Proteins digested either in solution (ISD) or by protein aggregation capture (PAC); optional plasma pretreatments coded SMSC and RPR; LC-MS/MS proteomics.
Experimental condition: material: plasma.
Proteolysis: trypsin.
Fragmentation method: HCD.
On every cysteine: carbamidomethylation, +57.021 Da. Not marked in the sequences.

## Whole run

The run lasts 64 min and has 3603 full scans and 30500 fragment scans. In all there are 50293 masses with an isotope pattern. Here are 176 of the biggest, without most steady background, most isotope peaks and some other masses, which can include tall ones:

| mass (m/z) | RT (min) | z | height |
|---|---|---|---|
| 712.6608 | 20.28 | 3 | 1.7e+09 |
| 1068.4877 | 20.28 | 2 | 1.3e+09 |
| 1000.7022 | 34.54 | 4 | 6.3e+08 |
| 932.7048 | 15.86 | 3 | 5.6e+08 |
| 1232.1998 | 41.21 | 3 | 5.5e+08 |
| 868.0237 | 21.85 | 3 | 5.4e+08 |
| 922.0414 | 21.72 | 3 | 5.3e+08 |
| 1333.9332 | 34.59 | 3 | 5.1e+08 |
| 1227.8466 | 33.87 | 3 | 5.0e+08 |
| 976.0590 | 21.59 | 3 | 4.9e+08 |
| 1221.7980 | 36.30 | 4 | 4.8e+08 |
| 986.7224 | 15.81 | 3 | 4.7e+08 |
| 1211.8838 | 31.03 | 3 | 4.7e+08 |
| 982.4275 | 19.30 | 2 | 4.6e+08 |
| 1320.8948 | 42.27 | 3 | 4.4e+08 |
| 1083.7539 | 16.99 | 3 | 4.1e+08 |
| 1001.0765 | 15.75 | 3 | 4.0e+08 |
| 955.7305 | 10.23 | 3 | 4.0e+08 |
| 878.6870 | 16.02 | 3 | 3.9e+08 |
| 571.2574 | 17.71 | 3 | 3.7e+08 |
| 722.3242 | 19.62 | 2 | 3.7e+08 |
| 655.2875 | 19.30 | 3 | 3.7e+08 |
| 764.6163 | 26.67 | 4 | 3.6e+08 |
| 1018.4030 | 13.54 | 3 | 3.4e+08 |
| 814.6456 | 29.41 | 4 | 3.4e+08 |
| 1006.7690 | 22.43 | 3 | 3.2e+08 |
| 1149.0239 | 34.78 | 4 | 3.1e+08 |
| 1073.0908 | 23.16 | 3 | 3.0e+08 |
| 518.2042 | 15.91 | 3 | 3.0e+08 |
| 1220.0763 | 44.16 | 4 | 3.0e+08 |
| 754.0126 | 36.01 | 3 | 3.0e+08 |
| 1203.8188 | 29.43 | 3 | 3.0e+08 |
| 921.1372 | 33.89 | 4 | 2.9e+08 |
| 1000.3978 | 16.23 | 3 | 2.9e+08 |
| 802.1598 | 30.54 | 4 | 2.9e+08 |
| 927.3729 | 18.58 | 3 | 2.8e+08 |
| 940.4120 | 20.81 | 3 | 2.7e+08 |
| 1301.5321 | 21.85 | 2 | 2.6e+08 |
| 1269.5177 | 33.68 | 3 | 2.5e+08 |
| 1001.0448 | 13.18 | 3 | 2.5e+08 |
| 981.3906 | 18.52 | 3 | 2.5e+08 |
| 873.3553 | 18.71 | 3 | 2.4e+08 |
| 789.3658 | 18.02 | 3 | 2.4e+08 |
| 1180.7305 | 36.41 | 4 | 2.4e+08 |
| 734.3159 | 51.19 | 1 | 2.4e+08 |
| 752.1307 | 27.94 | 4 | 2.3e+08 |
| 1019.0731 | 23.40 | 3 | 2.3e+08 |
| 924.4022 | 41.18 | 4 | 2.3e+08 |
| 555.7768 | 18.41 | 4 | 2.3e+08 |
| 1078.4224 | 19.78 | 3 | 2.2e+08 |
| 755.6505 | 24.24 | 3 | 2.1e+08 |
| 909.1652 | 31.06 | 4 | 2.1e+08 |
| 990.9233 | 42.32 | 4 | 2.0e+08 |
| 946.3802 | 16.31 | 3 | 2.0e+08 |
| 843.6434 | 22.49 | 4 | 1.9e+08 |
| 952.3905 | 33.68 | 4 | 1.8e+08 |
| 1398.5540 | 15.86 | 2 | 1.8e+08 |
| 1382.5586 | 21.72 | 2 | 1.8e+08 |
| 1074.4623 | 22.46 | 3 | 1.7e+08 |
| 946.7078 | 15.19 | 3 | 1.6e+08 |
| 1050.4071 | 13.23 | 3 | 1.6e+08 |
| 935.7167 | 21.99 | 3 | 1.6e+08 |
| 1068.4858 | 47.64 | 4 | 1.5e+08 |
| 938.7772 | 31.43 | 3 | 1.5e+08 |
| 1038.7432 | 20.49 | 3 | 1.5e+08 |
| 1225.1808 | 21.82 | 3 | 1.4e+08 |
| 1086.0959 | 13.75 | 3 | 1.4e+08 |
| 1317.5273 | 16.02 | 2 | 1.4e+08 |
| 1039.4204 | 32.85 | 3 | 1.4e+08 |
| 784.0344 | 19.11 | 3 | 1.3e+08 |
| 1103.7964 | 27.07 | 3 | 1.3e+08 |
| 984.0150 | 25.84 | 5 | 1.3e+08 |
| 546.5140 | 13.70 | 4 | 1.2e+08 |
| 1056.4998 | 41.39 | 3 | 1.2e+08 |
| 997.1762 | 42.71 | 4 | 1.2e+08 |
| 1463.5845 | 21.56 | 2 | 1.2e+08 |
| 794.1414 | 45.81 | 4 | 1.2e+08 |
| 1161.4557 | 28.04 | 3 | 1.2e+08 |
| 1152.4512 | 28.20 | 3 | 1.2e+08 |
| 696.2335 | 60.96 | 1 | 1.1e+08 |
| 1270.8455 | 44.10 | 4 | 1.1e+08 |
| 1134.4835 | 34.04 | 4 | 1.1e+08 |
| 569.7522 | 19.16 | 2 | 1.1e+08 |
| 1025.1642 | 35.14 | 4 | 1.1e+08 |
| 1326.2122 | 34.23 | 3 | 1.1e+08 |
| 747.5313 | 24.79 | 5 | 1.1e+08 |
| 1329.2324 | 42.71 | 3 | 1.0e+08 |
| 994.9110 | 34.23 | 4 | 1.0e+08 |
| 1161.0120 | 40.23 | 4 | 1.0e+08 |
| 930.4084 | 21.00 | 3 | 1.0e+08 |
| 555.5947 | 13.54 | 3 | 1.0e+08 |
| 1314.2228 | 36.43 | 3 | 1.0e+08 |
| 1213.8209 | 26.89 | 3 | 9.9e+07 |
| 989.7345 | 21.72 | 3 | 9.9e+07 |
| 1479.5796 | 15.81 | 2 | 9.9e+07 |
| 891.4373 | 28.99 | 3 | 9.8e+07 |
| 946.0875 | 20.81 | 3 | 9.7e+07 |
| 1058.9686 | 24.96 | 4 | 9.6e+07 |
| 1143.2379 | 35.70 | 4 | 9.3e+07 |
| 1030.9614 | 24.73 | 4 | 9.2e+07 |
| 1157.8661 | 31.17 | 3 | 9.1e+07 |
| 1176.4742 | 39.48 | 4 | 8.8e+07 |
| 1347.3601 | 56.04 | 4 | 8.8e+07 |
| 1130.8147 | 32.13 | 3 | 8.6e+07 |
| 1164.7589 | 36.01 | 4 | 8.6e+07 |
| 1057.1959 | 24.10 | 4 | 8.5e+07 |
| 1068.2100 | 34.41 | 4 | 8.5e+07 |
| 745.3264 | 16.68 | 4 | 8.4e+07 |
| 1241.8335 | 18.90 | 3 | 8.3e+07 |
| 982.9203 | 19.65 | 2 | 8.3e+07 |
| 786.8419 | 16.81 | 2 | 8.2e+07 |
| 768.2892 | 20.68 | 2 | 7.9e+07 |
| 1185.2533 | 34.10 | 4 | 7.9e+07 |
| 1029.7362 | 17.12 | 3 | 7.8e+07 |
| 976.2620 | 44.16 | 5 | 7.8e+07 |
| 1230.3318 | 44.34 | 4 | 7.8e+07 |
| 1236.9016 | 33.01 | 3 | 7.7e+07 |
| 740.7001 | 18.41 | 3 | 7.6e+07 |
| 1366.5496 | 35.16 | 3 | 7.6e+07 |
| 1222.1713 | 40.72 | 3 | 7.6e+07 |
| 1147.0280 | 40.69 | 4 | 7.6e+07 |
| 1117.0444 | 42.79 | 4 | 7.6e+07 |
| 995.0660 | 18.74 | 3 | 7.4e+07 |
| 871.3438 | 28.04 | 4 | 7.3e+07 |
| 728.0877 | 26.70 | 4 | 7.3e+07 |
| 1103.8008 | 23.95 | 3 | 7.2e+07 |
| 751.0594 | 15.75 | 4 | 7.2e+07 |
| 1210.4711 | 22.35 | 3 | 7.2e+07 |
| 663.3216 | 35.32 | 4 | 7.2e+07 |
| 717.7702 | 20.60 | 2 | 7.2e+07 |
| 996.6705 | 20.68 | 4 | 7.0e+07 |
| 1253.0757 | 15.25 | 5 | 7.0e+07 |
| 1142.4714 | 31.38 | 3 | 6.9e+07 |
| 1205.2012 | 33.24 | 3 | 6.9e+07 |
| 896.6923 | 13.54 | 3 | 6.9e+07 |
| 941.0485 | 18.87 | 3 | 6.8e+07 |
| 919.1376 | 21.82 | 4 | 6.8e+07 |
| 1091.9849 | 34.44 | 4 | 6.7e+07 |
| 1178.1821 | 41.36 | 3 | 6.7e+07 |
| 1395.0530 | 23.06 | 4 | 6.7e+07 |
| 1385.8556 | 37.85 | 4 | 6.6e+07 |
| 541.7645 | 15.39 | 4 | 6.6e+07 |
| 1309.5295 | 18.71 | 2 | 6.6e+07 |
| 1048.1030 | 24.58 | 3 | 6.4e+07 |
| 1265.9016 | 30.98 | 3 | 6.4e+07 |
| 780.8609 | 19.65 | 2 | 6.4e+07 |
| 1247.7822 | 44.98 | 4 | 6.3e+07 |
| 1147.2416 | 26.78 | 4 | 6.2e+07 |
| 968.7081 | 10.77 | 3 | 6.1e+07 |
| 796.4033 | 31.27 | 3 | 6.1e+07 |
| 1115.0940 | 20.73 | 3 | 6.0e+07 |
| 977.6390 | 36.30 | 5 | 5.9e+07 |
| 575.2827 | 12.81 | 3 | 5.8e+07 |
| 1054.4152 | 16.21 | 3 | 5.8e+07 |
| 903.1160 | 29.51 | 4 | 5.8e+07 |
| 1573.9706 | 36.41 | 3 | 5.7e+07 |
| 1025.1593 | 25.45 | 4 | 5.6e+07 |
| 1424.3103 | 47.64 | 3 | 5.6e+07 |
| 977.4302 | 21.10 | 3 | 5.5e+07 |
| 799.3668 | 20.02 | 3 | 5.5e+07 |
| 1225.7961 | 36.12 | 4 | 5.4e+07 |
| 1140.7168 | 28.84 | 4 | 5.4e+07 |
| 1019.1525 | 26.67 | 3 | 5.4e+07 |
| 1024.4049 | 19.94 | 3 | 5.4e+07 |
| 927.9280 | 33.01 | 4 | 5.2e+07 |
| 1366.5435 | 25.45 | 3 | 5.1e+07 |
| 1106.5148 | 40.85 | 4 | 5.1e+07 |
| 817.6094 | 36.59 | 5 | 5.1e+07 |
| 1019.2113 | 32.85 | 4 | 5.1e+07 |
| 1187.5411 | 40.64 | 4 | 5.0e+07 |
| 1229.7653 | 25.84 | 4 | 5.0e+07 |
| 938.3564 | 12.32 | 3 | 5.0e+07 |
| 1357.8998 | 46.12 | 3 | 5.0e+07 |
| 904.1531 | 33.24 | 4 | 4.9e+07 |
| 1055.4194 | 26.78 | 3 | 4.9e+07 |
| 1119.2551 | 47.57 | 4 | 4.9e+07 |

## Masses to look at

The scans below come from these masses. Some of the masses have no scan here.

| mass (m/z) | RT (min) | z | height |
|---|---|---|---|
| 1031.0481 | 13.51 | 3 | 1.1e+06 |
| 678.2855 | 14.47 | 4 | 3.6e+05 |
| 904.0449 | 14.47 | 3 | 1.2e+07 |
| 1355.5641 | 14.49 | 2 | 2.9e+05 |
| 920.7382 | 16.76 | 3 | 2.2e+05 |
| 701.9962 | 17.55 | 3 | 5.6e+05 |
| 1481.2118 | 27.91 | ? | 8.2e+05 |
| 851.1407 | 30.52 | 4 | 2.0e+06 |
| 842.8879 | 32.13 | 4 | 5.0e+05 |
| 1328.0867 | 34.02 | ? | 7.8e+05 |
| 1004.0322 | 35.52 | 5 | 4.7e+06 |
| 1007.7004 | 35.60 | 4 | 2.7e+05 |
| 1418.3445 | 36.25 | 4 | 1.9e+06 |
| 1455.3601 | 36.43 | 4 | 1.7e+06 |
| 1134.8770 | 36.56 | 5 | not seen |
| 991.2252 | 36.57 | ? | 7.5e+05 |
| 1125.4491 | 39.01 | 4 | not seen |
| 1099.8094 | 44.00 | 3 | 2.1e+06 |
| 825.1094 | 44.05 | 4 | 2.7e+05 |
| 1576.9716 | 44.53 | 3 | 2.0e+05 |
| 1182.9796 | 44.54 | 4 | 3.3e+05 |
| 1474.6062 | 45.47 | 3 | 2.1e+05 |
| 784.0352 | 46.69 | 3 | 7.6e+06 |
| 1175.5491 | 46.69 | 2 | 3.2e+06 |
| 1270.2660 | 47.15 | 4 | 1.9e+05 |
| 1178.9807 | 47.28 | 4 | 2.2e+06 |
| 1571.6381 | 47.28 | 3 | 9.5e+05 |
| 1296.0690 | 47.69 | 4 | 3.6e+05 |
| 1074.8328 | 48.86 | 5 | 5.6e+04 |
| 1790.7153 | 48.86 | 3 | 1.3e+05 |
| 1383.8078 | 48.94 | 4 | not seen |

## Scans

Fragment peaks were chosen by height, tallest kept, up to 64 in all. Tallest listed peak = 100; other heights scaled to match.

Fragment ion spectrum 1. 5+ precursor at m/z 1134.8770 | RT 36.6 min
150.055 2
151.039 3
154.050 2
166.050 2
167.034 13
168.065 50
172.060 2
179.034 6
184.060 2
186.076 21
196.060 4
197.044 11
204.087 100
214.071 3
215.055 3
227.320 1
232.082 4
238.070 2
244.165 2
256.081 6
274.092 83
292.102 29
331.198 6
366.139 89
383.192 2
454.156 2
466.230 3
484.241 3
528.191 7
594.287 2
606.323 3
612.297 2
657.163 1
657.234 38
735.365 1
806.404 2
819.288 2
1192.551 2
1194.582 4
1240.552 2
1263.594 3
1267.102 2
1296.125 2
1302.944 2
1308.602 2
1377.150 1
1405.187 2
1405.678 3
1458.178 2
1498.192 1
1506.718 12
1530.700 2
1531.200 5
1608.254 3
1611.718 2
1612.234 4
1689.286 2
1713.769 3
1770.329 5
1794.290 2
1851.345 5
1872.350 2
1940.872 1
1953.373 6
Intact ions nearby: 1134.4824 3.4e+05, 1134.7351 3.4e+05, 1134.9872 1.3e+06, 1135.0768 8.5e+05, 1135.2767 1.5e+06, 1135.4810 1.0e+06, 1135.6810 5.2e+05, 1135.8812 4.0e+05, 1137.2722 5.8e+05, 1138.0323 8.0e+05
Peptide: LPTQN(HexNAc5Hex6NeuAc3)ITFQTESSVAEQEAEFQSPK
Probability correct: 90%
Matched peaks:
204.09 → oxonium HexNAc
366.14 → oxonium HexHexNAc
274.09 → oxonium NeuAc-H2O
168.07 → oxonium HexNAc-2H2O
657.23 → oxonium HexHexNAcNeuAc
292.10 → oxonium NeuAc
186.08 → oxonium HexNAc-H2O
1506.72 → Y1²⁺
528.19 → oxonium Hex2HexNAc
331.20 → y3
1770.33 → Y4²⁺
1851.35 → Y5²⁺
1263.59 → y11
1405.68 → Y0²⁺ M+1
606.32 → y5
1608.25 → Y2²⁺
1689.29 → Y3²⁺
244.17 → y2
1405.19 → Y0²⁺
1192.55 → y10
806.40 → y7
735.37 → y6

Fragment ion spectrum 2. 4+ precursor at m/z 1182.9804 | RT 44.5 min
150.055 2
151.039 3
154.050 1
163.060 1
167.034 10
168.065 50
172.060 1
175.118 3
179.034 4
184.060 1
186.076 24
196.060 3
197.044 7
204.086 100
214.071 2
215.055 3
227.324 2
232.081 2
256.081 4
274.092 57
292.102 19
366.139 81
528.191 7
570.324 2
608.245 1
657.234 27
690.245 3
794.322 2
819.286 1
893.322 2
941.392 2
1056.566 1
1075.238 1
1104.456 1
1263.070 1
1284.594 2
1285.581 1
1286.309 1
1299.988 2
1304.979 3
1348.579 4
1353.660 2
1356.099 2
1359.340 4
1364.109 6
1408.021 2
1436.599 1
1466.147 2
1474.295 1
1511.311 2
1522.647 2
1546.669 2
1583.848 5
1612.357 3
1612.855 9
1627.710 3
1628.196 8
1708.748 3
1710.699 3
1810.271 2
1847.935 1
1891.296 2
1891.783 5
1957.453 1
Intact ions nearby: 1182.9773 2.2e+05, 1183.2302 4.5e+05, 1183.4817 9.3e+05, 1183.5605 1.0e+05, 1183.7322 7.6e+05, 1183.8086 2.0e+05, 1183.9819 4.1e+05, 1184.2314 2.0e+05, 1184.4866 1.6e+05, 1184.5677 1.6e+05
Peptide: QLEEFLN(HexNAc4Hex5NeuAc2)QSSPFYFWM(ox)NGDR
Probability correct: 90%
Matched peaks:
204.09 → oxonium HexNAc
366.14 → oxonium HexHexNAc
274.09 → oxonium NeuAc-H2O
168.07 → oxonium HexNAc-2H2O
657.23 → oxonium HexHexNAcNeuAc
186.08 → oxonium HexNAc-H2O
292.10 → oxonium NeuAc
528.19 → oxonium Hex2HexNAc
1364.11 → Y1²⁺
1348.58 → y10
1627.71 → Y4²⁺
175.12 → y1
794.32 → y6
941.39 → y7
1522.65 → y12
1546.67 → Y3²⁺
1104.46 → y8
608.25 → y5

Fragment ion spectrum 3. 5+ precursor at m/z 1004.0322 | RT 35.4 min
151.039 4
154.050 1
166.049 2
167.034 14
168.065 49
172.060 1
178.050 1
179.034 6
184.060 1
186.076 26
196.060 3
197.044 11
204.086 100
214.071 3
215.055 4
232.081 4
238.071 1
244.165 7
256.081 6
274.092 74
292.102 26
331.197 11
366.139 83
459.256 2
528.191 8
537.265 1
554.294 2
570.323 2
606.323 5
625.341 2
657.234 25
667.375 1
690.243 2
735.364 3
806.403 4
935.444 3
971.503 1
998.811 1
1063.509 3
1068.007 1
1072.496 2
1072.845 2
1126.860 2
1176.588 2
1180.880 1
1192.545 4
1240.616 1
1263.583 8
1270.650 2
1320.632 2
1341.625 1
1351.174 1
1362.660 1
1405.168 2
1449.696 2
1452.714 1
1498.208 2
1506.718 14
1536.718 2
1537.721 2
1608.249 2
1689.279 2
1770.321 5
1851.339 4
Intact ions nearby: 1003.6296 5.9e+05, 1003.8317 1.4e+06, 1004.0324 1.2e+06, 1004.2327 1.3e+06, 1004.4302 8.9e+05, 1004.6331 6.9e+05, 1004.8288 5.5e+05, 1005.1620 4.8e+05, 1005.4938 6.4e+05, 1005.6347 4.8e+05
Peptide: LPTQN(HexNAc4Hex5NeuAc2)ITFQTESSVAEQEAEFQSPK isolated at M+2
Probability correct: 90%
Matched peaks:
204.09 → oxonium HexNAc
366.14 → oxonium HexHexNAc
274.09 → oxonium NeuAc-H2O
168.07 → oxonium HexNAc-2H2O
292.10 → oxonium NeuAc
186.08 → oxonium HexNAc-H2O
657.23 → oxonium HexHexNAcNeuAc
1506.72 → Y1²⁺
331.20 → y3
528.19 → oxonium Hex2HexNAc
1263.58 → y11
244.17 → y2
1770.32 → Y4²⁺
606.32 → y5
1192.55 → y10
806.40 → y7
1851.34 → Y5²⁺
935.44 → y8
1063.51 → y9
735.36 → y6
1405.17 → Y0²⁺
1689.28 → Y3²⁺
459.26 → y4
1608.25 → Y2²⁺
1449.70 → y13
1537.72 → y14 M+1
554.29 → b5
1536.72 → y14
537.27 → b5-NH3
1362.66 → y12
667.38 → b6

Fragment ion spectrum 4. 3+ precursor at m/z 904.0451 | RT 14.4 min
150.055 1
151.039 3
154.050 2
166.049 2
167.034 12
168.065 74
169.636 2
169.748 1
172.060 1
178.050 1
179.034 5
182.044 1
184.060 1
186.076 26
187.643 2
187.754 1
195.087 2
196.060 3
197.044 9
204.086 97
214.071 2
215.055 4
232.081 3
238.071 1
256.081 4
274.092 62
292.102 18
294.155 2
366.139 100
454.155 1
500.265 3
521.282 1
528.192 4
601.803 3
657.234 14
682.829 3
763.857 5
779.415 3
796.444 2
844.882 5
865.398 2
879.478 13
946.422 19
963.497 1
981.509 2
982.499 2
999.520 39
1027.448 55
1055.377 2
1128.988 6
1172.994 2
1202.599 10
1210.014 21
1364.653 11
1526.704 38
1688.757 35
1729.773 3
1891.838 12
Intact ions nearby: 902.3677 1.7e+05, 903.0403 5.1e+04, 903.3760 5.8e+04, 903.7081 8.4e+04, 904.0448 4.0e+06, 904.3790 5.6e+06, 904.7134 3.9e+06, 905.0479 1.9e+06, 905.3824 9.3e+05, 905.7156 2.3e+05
Peptide: GHVN(HexNAc4Hex5NeuAc1)ITR
Probability correct: 90%
Matched peaks:
366.14 → oxonium HexHexNAc
204.09 → oxonium HexNAc
168.07 → oxonium HexNAc-2H2O
274.09 → oxonium NeuAc-H2O
999.52 → Y1
1526.70 → Y4
1688.76 → Y5
186.08 → oxonium HexNAc-H2O
292.10 → oxonium NeuAc
657.23 → oxonium HexHexNAcNeuAc
1364.65 → Y3
1202.60 → Y2
763.86 → Y4²⁺
844.88 → Y5²⁺
528.19 → oxonium Hex2HexNAc
500.27 → Y1²⁺
601.80 → Y2²⁺
682.83 → Y3²⁺
796.44 → Y0
195.09 → b2
294.16 → b3
521.28 → b5

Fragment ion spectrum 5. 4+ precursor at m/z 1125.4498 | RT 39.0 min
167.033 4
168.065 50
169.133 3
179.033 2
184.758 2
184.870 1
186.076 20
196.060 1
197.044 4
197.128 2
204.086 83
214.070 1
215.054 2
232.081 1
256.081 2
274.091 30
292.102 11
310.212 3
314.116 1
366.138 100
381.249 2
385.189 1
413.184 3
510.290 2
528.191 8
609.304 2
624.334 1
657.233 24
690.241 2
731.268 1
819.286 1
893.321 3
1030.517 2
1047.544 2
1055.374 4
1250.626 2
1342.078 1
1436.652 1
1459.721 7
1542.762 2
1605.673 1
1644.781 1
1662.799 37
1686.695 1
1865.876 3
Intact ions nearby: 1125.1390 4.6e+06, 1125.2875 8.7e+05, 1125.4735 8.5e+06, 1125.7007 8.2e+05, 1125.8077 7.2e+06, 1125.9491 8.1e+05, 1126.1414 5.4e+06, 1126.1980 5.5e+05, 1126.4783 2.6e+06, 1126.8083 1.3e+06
Peptide: none found

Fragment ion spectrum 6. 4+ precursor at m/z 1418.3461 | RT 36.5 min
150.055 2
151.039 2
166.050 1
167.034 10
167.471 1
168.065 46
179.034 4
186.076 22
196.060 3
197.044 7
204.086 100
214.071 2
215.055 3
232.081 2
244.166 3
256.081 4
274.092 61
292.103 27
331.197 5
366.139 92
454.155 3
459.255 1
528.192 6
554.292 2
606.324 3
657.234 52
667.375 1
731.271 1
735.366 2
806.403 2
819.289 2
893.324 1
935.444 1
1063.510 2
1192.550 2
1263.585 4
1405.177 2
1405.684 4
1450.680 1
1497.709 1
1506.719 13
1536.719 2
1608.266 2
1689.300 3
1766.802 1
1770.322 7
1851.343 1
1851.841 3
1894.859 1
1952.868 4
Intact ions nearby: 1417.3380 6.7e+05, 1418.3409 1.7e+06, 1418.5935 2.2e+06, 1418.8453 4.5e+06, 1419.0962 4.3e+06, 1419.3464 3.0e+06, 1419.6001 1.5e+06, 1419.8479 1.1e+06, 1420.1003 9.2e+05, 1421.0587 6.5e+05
Peptide: LPTQN(HexNAc5Hex6NeuAc3)ITFQTESSVAEQEAEFQSPK
Probability correct: 90%
Matched peaks:
204.09 → oxonium HexNAc
366.14 → oxonium HexHexNAc
274.09 → oxonium NeuAc-H2O
657.23 → oxonium HexHexNAcNeuAc
168.07 → oxonium HexNAc-2H2O
292.10 → oxonium NeuAc
186.08 → oxonium HexNAc-H2O
1506.72 → Y1²⁺
1770.32 → Y4²⁺
528.19 → oxonium Hex2HexNAc
331.20 → y3
1405.68 → Y0²⁺ M+1
1263.59 → y11
244.17 → y2
1851.84 → Y5²⁺ M+1
606.32 → y5
1608.27 → Y2²⁺
1192.55 → y10
1405.18 → Y0²⁺
806.40 → y7
554.29 → b5
1536.72 → y14
735.37 → y6
1063.51 → y9
459.26 → y4
935.44 → y8
1766.80 → y16
667.38 → b6
1851.34 → Y5²⁺
1894.86 → y17

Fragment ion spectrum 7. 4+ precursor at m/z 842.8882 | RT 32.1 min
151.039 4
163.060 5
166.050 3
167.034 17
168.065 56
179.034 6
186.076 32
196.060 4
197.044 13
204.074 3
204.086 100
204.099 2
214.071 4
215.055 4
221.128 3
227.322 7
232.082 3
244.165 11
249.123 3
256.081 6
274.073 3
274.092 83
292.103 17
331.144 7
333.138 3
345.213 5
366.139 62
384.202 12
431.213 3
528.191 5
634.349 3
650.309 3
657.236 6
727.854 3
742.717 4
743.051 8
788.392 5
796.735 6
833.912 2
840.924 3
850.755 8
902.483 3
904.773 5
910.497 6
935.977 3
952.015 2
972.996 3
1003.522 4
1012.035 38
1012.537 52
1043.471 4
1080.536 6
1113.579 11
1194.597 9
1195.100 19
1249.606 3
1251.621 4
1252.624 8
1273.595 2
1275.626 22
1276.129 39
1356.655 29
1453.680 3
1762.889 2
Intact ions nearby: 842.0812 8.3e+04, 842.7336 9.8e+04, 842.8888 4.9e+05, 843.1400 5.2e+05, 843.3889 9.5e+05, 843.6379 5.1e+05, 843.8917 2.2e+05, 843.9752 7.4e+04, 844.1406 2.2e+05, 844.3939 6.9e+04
Peptide: VFHIHN(HexNAc3Hex4NeuAc1)ESWVLLTPK
Probability correct: 90%
Matched peaks:
204.09 → oxonium HexNAc
274.09 → oxonium NeuAc-H2O
366.14 → oxonium HexHexNAc
168.07 → oxonium HexNAc-2H2O
1012.54 → Y1²⁺ M+1
1276.13 → Y4²⁺ M+1
1012.04 → Y1²⁺
186.08 → oxonium HexNAc-H2O
1356.66 → Y5²⁺
1275.63 → Y4²⁺
1195.10 → Y3²⁺ M+1
292.10 → oxonium NeuAc
384.20 → b3
1113.58 → Y2²⁺
244.17 → y2
1194.60 → Y3²⁺
850.76 → Y4³⁺
743.05 → Y2³⁺ M+1
910.50 → Y0²⁺
657.24 → oxonium HexHexNAcNeuAc
796.74 → Y3³⁺
345.21 → y3
528.19 → oxonium Hex2HexNAc
904.77 → Y5³⁺
742.72 → Y2³⁺
1249.61 → b10
634.35 → b5

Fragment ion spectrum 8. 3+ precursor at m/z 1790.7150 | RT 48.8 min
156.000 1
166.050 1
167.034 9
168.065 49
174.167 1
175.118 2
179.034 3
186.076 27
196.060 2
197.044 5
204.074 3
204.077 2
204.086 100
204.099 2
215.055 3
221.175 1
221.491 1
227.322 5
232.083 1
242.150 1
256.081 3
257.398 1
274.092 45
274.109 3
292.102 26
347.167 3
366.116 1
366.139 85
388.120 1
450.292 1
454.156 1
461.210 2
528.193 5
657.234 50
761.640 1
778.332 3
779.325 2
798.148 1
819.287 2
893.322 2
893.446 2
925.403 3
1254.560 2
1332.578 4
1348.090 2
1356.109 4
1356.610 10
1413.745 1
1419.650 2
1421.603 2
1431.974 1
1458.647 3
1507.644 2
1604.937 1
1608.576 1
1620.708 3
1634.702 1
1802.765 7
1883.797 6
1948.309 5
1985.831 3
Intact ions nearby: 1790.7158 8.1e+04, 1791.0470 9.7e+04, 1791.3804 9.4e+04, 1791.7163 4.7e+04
Peptide: QLEEFLN(HexNAc5Hex6NeuAc3)QSSPFYFWMNGDR isolated at M+1
Probability correct: 90%
Matched peaks:
204.09 → oxonium HexNAc
366.14 → oxonium HexHexNAc
657.23 → oxonium HexHexNAcNeuAc
168.07 → oxonium HexNAc-2H2O
274.09 → oxonium NeuAc-H2O
186.08 → oxonium HexNAc-H2O
292.10 → oxonium NeuAc
1356.61 → Y1²⁺ M+1
528.19 → oxonium Hex2HexNAc
1332.58 → y10
1356.11 → Y1²⁺
778.33 → y6
347.17 → y3
925.40 → y7
175.12 → y1
461.21 → y4
1254.56 → Y0²⁺
1634.70 → y13
242.15 → b2

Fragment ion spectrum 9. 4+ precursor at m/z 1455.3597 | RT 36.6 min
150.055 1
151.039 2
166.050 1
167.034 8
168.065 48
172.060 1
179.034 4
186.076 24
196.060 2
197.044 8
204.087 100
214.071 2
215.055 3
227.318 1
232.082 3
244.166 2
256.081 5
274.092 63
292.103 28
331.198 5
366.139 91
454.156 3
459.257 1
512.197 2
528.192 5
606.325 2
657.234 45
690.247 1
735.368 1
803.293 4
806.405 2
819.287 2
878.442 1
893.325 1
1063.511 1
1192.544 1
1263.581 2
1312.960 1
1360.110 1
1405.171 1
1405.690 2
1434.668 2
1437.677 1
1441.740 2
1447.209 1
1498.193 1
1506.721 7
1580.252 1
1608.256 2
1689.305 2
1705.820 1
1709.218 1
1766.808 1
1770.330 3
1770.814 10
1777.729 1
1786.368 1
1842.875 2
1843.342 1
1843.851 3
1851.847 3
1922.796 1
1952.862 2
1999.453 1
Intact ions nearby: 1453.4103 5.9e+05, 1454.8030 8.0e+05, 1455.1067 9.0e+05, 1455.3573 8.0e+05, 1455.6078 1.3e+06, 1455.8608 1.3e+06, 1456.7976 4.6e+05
Peptide: LPTQN(HexNAc5Hex6Fuc1NeuAc3)ITFQTESSVAEQEAEFQSPK isolated at M+2
Probability correct: 90%
Matched peaks:
204.09 → oxonium HexNAc
366.14 → oxonium HexHexNAc
274.09 → oxonium NeuAc-H2O
168.07 → oxonium HexNAc-2H2O
657.23 → oxonium HexHexNAcNeuAc
292.10 → oxonium NeuAc
186.08 → oxonium HexNAc-H2O
1506.72 → Y1²⁺
528.19 → oxonium Hex2HexNAc
331.20 → y3
1263.58 → y11
244.17 → y2
1608.26 → Y2²⁺
806.41 → y7
512.20 → oxonium HexHexNAcFuc
606.33 → y5
735.37 → y6
1192.54 → y10
459.26 → y4
1766.81 → y16
1405.17 → Y0²⁺
1063.51 → y9

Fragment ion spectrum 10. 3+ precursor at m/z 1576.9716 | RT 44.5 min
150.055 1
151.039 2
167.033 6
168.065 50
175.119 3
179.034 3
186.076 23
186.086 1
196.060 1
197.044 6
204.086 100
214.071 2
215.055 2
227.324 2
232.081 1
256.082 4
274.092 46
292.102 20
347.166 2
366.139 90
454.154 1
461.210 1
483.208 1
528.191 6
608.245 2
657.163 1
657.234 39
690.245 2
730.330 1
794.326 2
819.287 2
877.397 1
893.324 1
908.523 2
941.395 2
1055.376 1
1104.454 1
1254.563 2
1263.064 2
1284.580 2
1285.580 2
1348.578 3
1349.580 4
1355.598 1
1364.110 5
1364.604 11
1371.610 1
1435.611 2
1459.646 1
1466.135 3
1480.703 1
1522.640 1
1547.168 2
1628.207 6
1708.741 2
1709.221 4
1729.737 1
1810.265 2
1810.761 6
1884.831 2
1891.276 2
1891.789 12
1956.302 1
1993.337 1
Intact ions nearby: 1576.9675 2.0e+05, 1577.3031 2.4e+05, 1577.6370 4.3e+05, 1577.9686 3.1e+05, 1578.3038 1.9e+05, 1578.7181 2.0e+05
Peptide: no confident match

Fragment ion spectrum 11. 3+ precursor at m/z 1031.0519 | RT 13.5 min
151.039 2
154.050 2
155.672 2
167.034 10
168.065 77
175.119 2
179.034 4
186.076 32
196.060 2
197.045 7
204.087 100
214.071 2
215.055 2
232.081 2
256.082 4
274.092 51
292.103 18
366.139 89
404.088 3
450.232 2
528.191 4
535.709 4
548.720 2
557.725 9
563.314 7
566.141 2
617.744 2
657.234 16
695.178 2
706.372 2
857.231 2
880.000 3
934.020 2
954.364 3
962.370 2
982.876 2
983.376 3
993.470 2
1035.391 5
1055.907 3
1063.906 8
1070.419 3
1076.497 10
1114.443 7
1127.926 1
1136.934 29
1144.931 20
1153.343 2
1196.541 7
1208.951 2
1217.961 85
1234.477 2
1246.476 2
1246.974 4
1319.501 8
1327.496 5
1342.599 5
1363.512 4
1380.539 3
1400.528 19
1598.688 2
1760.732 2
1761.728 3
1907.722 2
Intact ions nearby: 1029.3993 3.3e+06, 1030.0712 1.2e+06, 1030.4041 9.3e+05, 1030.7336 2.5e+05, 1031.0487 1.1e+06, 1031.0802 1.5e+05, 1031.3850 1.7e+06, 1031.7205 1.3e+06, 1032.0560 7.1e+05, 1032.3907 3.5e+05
Peptide: no confident match

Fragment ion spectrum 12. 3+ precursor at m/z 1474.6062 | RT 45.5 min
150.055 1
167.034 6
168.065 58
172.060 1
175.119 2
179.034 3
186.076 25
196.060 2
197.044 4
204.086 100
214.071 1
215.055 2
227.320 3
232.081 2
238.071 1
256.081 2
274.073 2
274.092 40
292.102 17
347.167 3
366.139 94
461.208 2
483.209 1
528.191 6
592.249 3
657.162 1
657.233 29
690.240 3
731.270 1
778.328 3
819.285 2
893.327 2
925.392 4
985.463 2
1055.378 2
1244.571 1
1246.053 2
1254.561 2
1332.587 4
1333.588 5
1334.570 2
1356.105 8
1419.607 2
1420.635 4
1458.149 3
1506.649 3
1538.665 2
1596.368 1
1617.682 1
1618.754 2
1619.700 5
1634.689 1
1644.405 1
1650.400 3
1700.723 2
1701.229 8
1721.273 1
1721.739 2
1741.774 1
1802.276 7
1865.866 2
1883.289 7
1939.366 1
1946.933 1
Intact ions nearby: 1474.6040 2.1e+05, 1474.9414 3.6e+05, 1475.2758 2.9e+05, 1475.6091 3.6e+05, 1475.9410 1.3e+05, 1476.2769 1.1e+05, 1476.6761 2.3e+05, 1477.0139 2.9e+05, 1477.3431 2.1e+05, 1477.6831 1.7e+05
Peptide: QLEEFLNQSSPFYFWMNGDR with an N-glycan of about 1914 Da, composition not settled
Probability correct: 90%
Matched peaks:
204.09 → oxonium HexNAc
366.14 → oxonium HexHexNAc
168.07 → oxonium HexNAc-2H2O
274.09 → oxonium NeuAc-H2O
657.23 → oxonium HexHexNAcNeuAc
186.08 → oxonium HexNAc-H2O
292.10 → oxonium NeuAc
1356.11 → Y1²⁺
1701.23 → Y5²⁺ M+1
528.19 → oxonium Hex2HexNAc
1333.59 → y10 M+1
1619.70 → Y4²⁺
1332.59 → y10
925.39 → y7
778.33 → y6
592.25 → y5
347.17 → y3
1506.65 → y12
175.12 → y1
1419.61 → y11
1538.67 → Y3²⁺
1700.72 → Y5²⁺
461.21 → y4
985.46 → b8-NH3
1254.56 → Y0²⁺
1634.69 → y13
483.21 → b4-NH3
1617.68 → y13-NH3

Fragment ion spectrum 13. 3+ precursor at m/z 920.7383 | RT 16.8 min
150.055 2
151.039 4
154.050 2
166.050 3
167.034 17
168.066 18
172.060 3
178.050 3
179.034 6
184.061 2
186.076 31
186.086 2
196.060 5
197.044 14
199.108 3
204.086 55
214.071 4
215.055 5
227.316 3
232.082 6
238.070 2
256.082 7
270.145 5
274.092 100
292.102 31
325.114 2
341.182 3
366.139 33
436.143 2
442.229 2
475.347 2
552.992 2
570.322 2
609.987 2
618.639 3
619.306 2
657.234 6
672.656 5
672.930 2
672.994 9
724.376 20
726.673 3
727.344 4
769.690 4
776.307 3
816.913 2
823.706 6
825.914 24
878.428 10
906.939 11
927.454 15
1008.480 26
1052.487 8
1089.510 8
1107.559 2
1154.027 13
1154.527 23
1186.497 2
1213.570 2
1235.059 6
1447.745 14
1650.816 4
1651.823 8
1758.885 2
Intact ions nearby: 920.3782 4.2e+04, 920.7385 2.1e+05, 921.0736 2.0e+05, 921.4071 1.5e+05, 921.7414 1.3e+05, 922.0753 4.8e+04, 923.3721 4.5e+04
Peptide: TPAATKPEMTTTAK, carrying O-linked sugar of composition HexNAc2Hex2NeuAc2 (+1312.455 Da) at an undetermined site
Probability correct: 90%
Matched peaks:
274.09 → oxonium NeuAc-H2O
204.09 → oxonium HexNAc
366.14 → oxonium HexHexNAc
186.08 → oxonium HexNAc-H2O
292.10 → oxonium NeuAc
825.91 → Y1²⁺
724.38 → Y0²⁺
168.07 → oxonium HexNAc-2H2O
927.45 → b9
1447.75 → Y0
878.43 → y8
1651.82 → Y1 M+1
657.23 → oxonium HexHexNAcNeuAc
270.15 → b3
1650.82 → Y1
341.18 → b4
199.11 → b2
442.23 → b5
570.32 → b6
1213.57 → b12-NH3

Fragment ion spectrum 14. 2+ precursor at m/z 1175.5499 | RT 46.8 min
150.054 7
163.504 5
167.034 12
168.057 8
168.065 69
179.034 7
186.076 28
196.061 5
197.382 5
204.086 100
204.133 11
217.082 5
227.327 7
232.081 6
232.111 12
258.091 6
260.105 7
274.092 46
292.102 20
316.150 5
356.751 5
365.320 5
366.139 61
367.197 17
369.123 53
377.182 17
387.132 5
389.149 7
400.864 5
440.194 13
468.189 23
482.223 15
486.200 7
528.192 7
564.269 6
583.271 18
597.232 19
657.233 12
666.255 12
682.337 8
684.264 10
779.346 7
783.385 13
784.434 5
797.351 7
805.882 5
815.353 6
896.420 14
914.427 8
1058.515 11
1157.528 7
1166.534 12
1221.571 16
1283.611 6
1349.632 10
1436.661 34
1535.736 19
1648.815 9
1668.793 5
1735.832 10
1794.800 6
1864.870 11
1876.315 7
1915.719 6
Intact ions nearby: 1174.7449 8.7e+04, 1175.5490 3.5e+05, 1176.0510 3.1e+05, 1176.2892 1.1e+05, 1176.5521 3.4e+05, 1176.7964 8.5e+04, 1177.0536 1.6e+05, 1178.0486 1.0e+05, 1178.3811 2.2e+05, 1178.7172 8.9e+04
Peptide: EPCVESLVSQYFQTVTDYGK
Probability correct: 99%
Matched peaks:
369.12 → b3-H2O
1436.66 → y12
468.19 → b4-H2O
1535.74 → y13
597.23 → b5-H2O
583.27 → y5
367.20 → y3
377.18 → internal FQT
1221.57 → y10
482.22 → y4
896.42 → b8-H2O
783.39 → y7
1166.53 → p-H2O²⁺
1058.52 → y9
204.13 → y2
1735.83 → y15
684.26 → b6-H2O
1349.63 → y11
1648.82 → y14
914.43 → b8
682.34 → y6
797.35 → b7-H2O
389.15 → internal CVE
486.20 → b4
815.35 → b7
387.13 → b3
316.15 → internal VES

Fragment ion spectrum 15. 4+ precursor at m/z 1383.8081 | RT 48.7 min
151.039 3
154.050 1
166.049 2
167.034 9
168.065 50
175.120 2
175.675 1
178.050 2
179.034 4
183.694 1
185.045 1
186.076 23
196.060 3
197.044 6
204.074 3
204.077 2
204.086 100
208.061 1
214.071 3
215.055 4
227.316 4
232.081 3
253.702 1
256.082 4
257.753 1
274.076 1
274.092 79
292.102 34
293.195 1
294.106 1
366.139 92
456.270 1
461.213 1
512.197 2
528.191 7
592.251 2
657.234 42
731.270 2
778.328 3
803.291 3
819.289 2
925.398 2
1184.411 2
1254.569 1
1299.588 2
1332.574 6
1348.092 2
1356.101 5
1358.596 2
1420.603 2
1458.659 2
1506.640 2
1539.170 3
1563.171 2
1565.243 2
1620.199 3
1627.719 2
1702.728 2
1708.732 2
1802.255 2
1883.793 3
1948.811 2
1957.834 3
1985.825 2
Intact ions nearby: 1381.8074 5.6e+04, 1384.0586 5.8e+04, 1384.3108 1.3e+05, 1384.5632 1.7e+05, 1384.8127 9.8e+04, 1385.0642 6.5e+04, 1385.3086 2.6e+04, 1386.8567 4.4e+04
Peptide: QLEEFLNQSSPFYFWMNGDR, glycosylated (about 3024 Da of glycan, composition uncertain)
Probability correct: 90%
Matched peaks:
204.09 → oxonium HexNAc
366.14 → oxonium HexHexNAc
274.09 → oxonium NeuAc-H2O
168.07 → oxonium HexNAc-2H2O
657.23 → oxonium HexHexNAcNeuAc
292.10 → oxonium NeuAc
186.08 → oxonium HexNAc-H2O
528.19 → oxonium Hex2HexNAc
1332.57 → y10
1356.10 → Y1²⁺
778.33 → y6
592.25 → y5
1506.64 → y12
925.40 → y7
512.20 → oxonium HexHexNAcFuc
175.12 → y1
1254.57 → Y0²⁺
461.21 → y4

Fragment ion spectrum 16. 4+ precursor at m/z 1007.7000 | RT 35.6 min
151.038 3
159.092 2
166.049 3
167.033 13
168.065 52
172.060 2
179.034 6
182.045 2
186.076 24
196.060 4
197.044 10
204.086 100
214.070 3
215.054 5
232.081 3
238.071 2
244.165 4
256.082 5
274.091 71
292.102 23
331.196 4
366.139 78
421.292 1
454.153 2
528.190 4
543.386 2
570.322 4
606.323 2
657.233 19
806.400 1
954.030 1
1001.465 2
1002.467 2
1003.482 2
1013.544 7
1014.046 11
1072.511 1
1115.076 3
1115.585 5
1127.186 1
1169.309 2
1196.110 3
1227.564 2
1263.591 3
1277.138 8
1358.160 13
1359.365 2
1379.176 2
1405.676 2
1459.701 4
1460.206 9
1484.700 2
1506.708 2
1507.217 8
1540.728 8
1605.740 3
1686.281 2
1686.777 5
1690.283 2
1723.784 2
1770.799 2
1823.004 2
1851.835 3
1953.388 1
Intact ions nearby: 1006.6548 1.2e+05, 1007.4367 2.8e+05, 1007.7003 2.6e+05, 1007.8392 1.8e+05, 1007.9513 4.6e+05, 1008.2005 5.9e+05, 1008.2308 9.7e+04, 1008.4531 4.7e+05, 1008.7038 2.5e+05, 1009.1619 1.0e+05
Peptide: LPTQNITFQTESSVAEQEAEFQSPK carrying about 1216 Da of N-glycan of unsettled composition, taking the precursor as the M+2 isotope peak
Probability correct: 90%
Matched peaks:
204.09 → oxonium HexNAc
366.14 → oxonium HexHexNAc
168.07 → oxonium HexNAc-2H2O
186.08 → oxonium HexNAc-H2O
528.19 → oxonium Hex2HexNAc
331.20 → y3
244.17 → y2
1263.59 → y11
1506.71 → Y1²⁺
606.32 → y5
1072.51 → Y2³⁺
806.40 → y7

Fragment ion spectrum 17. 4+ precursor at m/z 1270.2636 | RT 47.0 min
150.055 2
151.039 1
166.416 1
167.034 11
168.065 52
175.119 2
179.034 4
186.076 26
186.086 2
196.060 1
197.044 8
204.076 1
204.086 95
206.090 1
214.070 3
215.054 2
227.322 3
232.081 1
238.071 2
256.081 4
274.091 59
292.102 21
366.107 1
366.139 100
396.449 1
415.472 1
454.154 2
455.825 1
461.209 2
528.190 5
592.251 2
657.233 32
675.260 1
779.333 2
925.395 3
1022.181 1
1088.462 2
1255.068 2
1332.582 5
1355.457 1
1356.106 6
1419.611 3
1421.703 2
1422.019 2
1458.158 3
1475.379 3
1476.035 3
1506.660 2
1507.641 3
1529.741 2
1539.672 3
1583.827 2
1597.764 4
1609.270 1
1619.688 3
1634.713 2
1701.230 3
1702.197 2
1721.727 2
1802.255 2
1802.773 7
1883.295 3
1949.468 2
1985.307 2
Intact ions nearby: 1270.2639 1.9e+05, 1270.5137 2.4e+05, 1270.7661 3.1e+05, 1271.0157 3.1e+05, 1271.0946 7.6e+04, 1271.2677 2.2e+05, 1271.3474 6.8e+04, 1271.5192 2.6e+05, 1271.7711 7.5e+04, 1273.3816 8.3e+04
Peptide: QLEEFLN(HexNAc5Hex6NeuAc2)QSSPFYFWMNGDR
Probability correct: 90%
Matched peaks:
366.14 → oxonium HexHexNAc
204.09 → oxonium HexNAc
274.09 → oxonium NeuAc-H2O
168.07 → oxonium HexNAc-2H2O
657.23 → oxonium HexHexNAcNeuAc
186.08 → oxonium HexNAc-H2O
292.10 → oxonium NeuAc
1356.11 → Y1²⁺
528.19 → oxonium Hex2HexNAc
1332.58 → y10
925.40 → y7
1619.69 → Y4²⁺
1419.61 → y11
592.25 → y5
461.21 → y4
1506.66 → y12
175.12 → y1
1088.46 → y8
1634.71 → y13

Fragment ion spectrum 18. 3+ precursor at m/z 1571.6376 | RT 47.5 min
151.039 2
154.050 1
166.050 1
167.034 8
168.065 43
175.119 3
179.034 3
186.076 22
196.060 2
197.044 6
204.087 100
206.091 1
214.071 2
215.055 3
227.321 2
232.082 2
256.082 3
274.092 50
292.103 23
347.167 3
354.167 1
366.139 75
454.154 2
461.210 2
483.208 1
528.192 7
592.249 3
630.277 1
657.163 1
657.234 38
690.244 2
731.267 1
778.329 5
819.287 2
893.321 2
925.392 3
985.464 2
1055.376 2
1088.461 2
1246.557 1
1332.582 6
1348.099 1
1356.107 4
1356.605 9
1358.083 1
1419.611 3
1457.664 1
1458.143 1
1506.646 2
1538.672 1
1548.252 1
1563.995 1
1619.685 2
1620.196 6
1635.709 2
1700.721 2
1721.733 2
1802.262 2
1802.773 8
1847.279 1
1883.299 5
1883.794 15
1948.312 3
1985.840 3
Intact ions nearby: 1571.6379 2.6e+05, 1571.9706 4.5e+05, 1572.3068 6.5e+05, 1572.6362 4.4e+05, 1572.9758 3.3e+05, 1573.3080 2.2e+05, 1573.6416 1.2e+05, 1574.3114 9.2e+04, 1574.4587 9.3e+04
Peptide: QLEEFLN(HexNAc4Hex5NeuAc2)QSSPFYFWMNGDR
Probability correct: 90%
Matched peaks:
204.09 → oxonium HexNAc
366.14 → oxonium HexHexNAc
274.09 → oxonium NeuAc-H2O
168.07 → oxonium HexNAc-2H2O
657.23 → oxonium HexHexNAcNeuAc
292.10 → oxonium NeuAc
186.08 → oxonium HexNAc-H2O
1356.61 → Y1²⁺ M+1
528.19 → oxonium Hex2HexNAc
1332.58 → y10
1620.20 → Y4²⁺ M+1
778.33 → y6
1356.11 → Y1²⁺
592.25 → y5
175.12 → y1
925.39 → y7
1419.61 → y11
347.17 → y3
1700.72 → Y5²⁺
1506.65 → y12
985.46 → b8-NH3
1088.46 → y8
1619.69 → Y4²⁺
461.21 → y4
483.21 → b4-NH3
1538.67 → Y3²⁺
354.17 → b3-NH3
630.28 → b5-NH3

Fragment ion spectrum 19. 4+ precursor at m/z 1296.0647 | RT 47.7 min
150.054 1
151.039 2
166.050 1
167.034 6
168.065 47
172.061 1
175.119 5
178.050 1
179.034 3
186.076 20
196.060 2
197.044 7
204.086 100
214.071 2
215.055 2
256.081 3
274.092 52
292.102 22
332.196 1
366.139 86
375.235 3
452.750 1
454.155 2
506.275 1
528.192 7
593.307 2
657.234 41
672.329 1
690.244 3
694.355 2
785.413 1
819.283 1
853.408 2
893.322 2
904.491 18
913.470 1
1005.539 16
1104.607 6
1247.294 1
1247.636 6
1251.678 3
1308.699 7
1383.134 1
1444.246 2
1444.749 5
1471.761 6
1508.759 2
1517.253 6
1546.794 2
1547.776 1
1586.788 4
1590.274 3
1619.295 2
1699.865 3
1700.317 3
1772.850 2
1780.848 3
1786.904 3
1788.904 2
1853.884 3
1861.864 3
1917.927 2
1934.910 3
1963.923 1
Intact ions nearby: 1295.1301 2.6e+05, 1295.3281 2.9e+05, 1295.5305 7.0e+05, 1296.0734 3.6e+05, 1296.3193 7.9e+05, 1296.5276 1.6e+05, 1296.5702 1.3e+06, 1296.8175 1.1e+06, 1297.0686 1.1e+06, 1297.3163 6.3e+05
Peptide: AN(HexNAc4Hex5Fuc1NeuAc2)LSSQALQMSLDYGFVTPLTSMSIR
Probability correct: 90%
Matched peaks:
204.09 → oxonium HexNAc
366.14 → oxonium HexHexNAc
274.09 → oxonium NeuAc-H2O
168.07 → oxonium HexNAc-2H2O
657.23 → oxonium HexHexNAcNeuAc
292.10 → oxonium NeuAc
186.08 → oxonium HexNAc-H2O
904.49 → y8
1005.54 → y9
528.19 → oxonium Hex2HexNAc
1308.70 → y12
1104.61 → y10
1471.76 → y13
1517.25 → Y1²⁺
175.12 → y1
1586.79 → y14
1780.85 → Y4²⁺
375.24 → y3
1699.87 → y15
1590.27 → Y1+Fuc²⁺
1251.68 → y11
1786.90 → y16
1861.86 → Y5²⁺
694.36 → y6
593.31 → y5
1917.93 → y17
785.41 → b8
672.33 → b7
452.75 → y8²⁺
506.28 → y4
913.47 → b9

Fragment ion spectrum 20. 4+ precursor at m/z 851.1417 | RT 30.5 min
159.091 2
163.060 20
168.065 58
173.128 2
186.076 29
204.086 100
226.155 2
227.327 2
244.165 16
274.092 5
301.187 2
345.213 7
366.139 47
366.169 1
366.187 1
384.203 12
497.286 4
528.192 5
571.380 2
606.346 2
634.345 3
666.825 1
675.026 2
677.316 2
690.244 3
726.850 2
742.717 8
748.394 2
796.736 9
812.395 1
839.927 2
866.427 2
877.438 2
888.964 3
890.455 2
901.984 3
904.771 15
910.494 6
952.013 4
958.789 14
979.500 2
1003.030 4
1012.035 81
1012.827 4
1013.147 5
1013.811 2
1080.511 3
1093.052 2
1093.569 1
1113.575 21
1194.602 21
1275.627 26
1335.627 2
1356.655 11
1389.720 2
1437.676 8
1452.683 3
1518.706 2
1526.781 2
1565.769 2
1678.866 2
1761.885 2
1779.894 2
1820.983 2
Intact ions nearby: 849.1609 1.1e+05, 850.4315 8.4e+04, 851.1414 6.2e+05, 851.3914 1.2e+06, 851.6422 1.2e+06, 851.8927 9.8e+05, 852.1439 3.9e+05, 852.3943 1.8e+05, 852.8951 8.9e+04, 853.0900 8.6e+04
Peptide: VFHIHN(HexNAc3Hex6)ESWVLLTPK
Probability correct: 90%
Matched peaks:
204.09 → oxonium HexNAc
1012.04 → Y1²⁺
168.07 → oxonium HexNAc-2H2O
366.14 → oxonium HexHexNAc
186.08 → oxonium HexNAc-H2O
1275.63 → Y4²⁺
1194.60 → Y3²⁺
1113.58 → Y2²⁺
244.17 → y2
904.77 → Y5³⁺
384.20 → b3
1356.66 → Y5²⁺
796.74 → Y3³⁺
742.72 → Y2³⁺
345.21 → y3
910.49 → Y0²⁺
528.19 → oxonium Hex2HexNAc
497.29 → b4
634.35 → b5
571.38 → y5
226.16 → y2-H2O
159.09 → imm. W
675.03 → Y1³⁺
606.35 → a5
748.39 → b6
877.44 → b7

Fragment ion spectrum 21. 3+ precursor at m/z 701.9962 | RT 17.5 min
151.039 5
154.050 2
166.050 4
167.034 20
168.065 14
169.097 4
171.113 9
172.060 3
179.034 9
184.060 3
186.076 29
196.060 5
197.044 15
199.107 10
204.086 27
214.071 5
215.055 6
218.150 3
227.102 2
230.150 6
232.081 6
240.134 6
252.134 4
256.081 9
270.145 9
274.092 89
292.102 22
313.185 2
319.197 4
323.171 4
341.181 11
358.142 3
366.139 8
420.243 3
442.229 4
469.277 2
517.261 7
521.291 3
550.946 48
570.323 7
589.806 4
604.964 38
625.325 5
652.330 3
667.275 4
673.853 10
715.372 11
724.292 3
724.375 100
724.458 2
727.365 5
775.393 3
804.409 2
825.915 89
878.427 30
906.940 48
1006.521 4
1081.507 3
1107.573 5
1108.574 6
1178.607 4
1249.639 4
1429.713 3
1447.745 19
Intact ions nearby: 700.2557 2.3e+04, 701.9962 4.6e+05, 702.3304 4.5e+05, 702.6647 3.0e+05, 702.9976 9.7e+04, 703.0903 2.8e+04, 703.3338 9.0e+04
Peptide: TPAATKPEMTTTAK + O-linked sugar of composition HexNAc1Hex1NeuAc1 (+656.228 Da) (site open)
Probability correct: 90%
Matched peaks:
724.38 → Y0²⁺
825.92 → Y1²⁺
274.09 → oxonium NeuAc-H2O
550.95 → Y1³⁺
878.43 → y8
186.08 → oxonium HexNAc-H2O
204.09 → oxonium HexNAc
292.10 → oxonium NeuAc
1447.75 → Y0
168.07 → oxonium HexNAc-2H2O
341.18 → b4
673.85 → y13²⁺
199.11 → b2
270.15 → b3
171.11 → a2
366.14 → oxonium HexHexNAc
570.32 → b6
1108.57 → y10 M+1
230.15 → internal TK
240.13 → internal PAA
1107.57 → y10
625.33 → y12²⁺
442.23 → b5
1178.61 → y11
323.17 → b4-H2O
319.20 → y3
252.13 → b3-H2O
589.81 → y11²⁺
1006.52 → y9
1249.64 → y12
169.10 → internal PA
652.33 → y6
358.14 → internal PEM
420.24 → y4
521.29 → y5
218.15 → y2
227.10 → internal PE
469.28 → internal PAATK
313.19 → a4

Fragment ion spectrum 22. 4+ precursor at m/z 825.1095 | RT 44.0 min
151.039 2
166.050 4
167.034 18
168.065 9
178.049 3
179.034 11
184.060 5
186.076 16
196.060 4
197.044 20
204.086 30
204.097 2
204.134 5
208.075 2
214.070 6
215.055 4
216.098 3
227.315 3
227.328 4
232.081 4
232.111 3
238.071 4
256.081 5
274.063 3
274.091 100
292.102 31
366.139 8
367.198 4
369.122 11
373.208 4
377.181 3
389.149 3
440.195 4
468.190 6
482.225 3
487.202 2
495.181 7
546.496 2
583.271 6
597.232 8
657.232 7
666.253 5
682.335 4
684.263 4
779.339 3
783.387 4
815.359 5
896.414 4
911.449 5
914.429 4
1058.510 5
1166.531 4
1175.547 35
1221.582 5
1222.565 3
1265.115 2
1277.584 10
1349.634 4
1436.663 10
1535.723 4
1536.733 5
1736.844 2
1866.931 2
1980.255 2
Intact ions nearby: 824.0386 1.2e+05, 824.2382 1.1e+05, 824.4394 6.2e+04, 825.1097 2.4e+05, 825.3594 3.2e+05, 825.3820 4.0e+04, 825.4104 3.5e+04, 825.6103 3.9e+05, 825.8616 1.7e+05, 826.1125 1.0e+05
Peptide: EPCVESLVSQYFQTVTDYGK with O-linked sugar of composition HexNAc1Hex1NeuAc2 (+947.323 Da) (unlocalised)
Probability correct: 90%
Matched peaks:
274.09 → oxonium NeuAc-H2O
1175.55 → Y0²⁺
292.10 → oxonium NeuAc
204.09 → oxonium HexNAc
186.08 → oxonium HexNAc-H2O
369.12 → b3-H2O
1436.66 → y12
168.07 → oxonium HexNAc-2H2O
366.14 → oxonium HexHexNAc
597.23 → b5-H2O
657.23 → oxonium HexHexNAcNeuAc
583.27 → y5
468.19 → b4-H2O
911.45 → y8
1058.51 → y9
1221.58 → y10
815.36 → b7
204.13 → y2
1536.73 → y13 M+1
914.43 → b8
896.41 → b8-H2O
684.26 → b6-H2O
1349.63 → y11
783.39 → y7
367.20 → y3
1535.72 → y13
682.34 → y6
482.23 → y4
377.18 → internal FQT
216.10 → internal SQ
389.15 → internal CVE

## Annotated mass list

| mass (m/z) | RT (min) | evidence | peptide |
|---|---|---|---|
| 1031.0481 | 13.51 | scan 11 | not assigned |
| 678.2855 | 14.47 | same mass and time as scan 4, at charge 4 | GHVN(HexNAc4Hex5NeuAc1)ITR |
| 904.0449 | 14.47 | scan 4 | GHVN(HexNAc4Hex5NeuAc1)ITR |
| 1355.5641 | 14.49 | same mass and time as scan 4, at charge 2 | GHVN(HexNAc4Hex5NeuAc1)ITR |
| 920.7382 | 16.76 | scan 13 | TPAATKPEMTTTAK with O-linked sugar of composition HexNAc2Hex2NeuAc2 (+1312.455 Da); the site is not settled |
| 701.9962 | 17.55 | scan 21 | TPAATKPEMTTTAK plus O-linked sugar of composition HexNAc1Hex1NeuAc1 (+656.228 Da), site not determined |
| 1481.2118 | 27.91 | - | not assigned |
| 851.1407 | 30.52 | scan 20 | VFHIHN(HexNAc3Hex6)ESWVLLTPK |
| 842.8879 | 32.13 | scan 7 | VFHIHN(HexNAc3Hex4NeuAc1)ESWVLLTPK |
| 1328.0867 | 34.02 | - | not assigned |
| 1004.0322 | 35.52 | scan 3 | LPTQN(HexNAc4Hex5NeuAc2)ITFQTESSVAEQEAEFQSPK isolated at M+2 |
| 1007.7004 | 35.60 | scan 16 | LPTQNITFQTESSVAEQEAEFQSPK with an N-glycan of about 1216 Da, composition not settled, taking the precursor as the M+2 isotope peak |
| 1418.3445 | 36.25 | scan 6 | LPTQN(HexNAc5Hex6NeuAc3)ITFQTESSVAEQEAEFQSPK |
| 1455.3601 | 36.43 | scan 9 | LPTQN(HexNAc5Hex6Fuc1NeuAc3)ITFQTESSVAEQEAEFQSPK isolated at M+2 |
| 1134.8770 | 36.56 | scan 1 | LPTQN(HexNAc5Hex6NeuAc3)ITFQTESSVAEQEAEFQSPK |
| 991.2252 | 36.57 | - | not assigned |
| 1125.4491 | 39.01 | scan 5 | not assigned |
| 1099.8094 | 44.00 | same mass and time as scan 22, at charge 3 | EPCVESLVSQYFQTVTDYGK with O-linked sugar of composition HexNAc1Hex1NeuAc2 (+947.323 Da); the site is not settled |
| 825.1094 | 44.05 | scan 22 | EPCVESLVSQYFQTVTDYGK, carrying O-linked sugar of composition HexNAc1Hex1NeuAc2 (+947.323 Da) at an undetermined site |
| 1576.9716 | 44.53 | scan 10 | not assigned |
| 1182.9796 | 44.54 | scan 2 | QLEEFLN(HexNAc4Hex5NeuAc2)QSSPFYFWM(ox)NGDR |
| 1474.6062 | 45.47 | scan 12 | QLEEFLNQSSPFYFWMNGDR plus an N-glycan near 1914 Da; its composition is open |
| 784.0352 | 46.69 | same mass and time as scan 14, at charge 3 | EPCVESLVSQYFQTVTDYGK |
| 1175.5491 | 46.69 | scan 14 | EPCVESLVSQYFQTVTDYGK |
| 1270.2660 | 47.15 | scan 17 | QLEEFLN(HexNAc5Hex6NeuAc2)QSSPFYFWMNGDR |
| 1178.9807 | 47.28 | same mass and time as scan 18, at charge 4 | QLEEFLN(HexNAc4Hex5NeuAc2)QSSPFYFWMNGDR |
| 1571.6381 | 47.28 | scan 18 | QLEEFLN(HexNAc4Hex5NeuAc2)QSSPFYFWMNGDR |
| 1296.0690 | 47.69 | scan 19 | AN(HexNAc4Hex5Fuc1NeuAc2)LSSQALQMSLDYGFVTPLTSMSIR |
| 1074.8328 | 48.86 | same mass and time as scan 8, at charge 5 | QLEEFLN(HexNAc5Hex6NeuAc3)QSSPFYFWMNGDR isolated at M+1 |
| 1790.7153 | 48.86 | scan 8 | QLEEFLN(HexNAc5Hex6NeuAc3)QSSPFYFWMNGDR isolated at M+1 |
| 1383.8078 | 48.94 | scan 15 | QLEEFLNQSSPFYFWMNGDR carrying about 3024 Da of N-glycan of unsettled composition |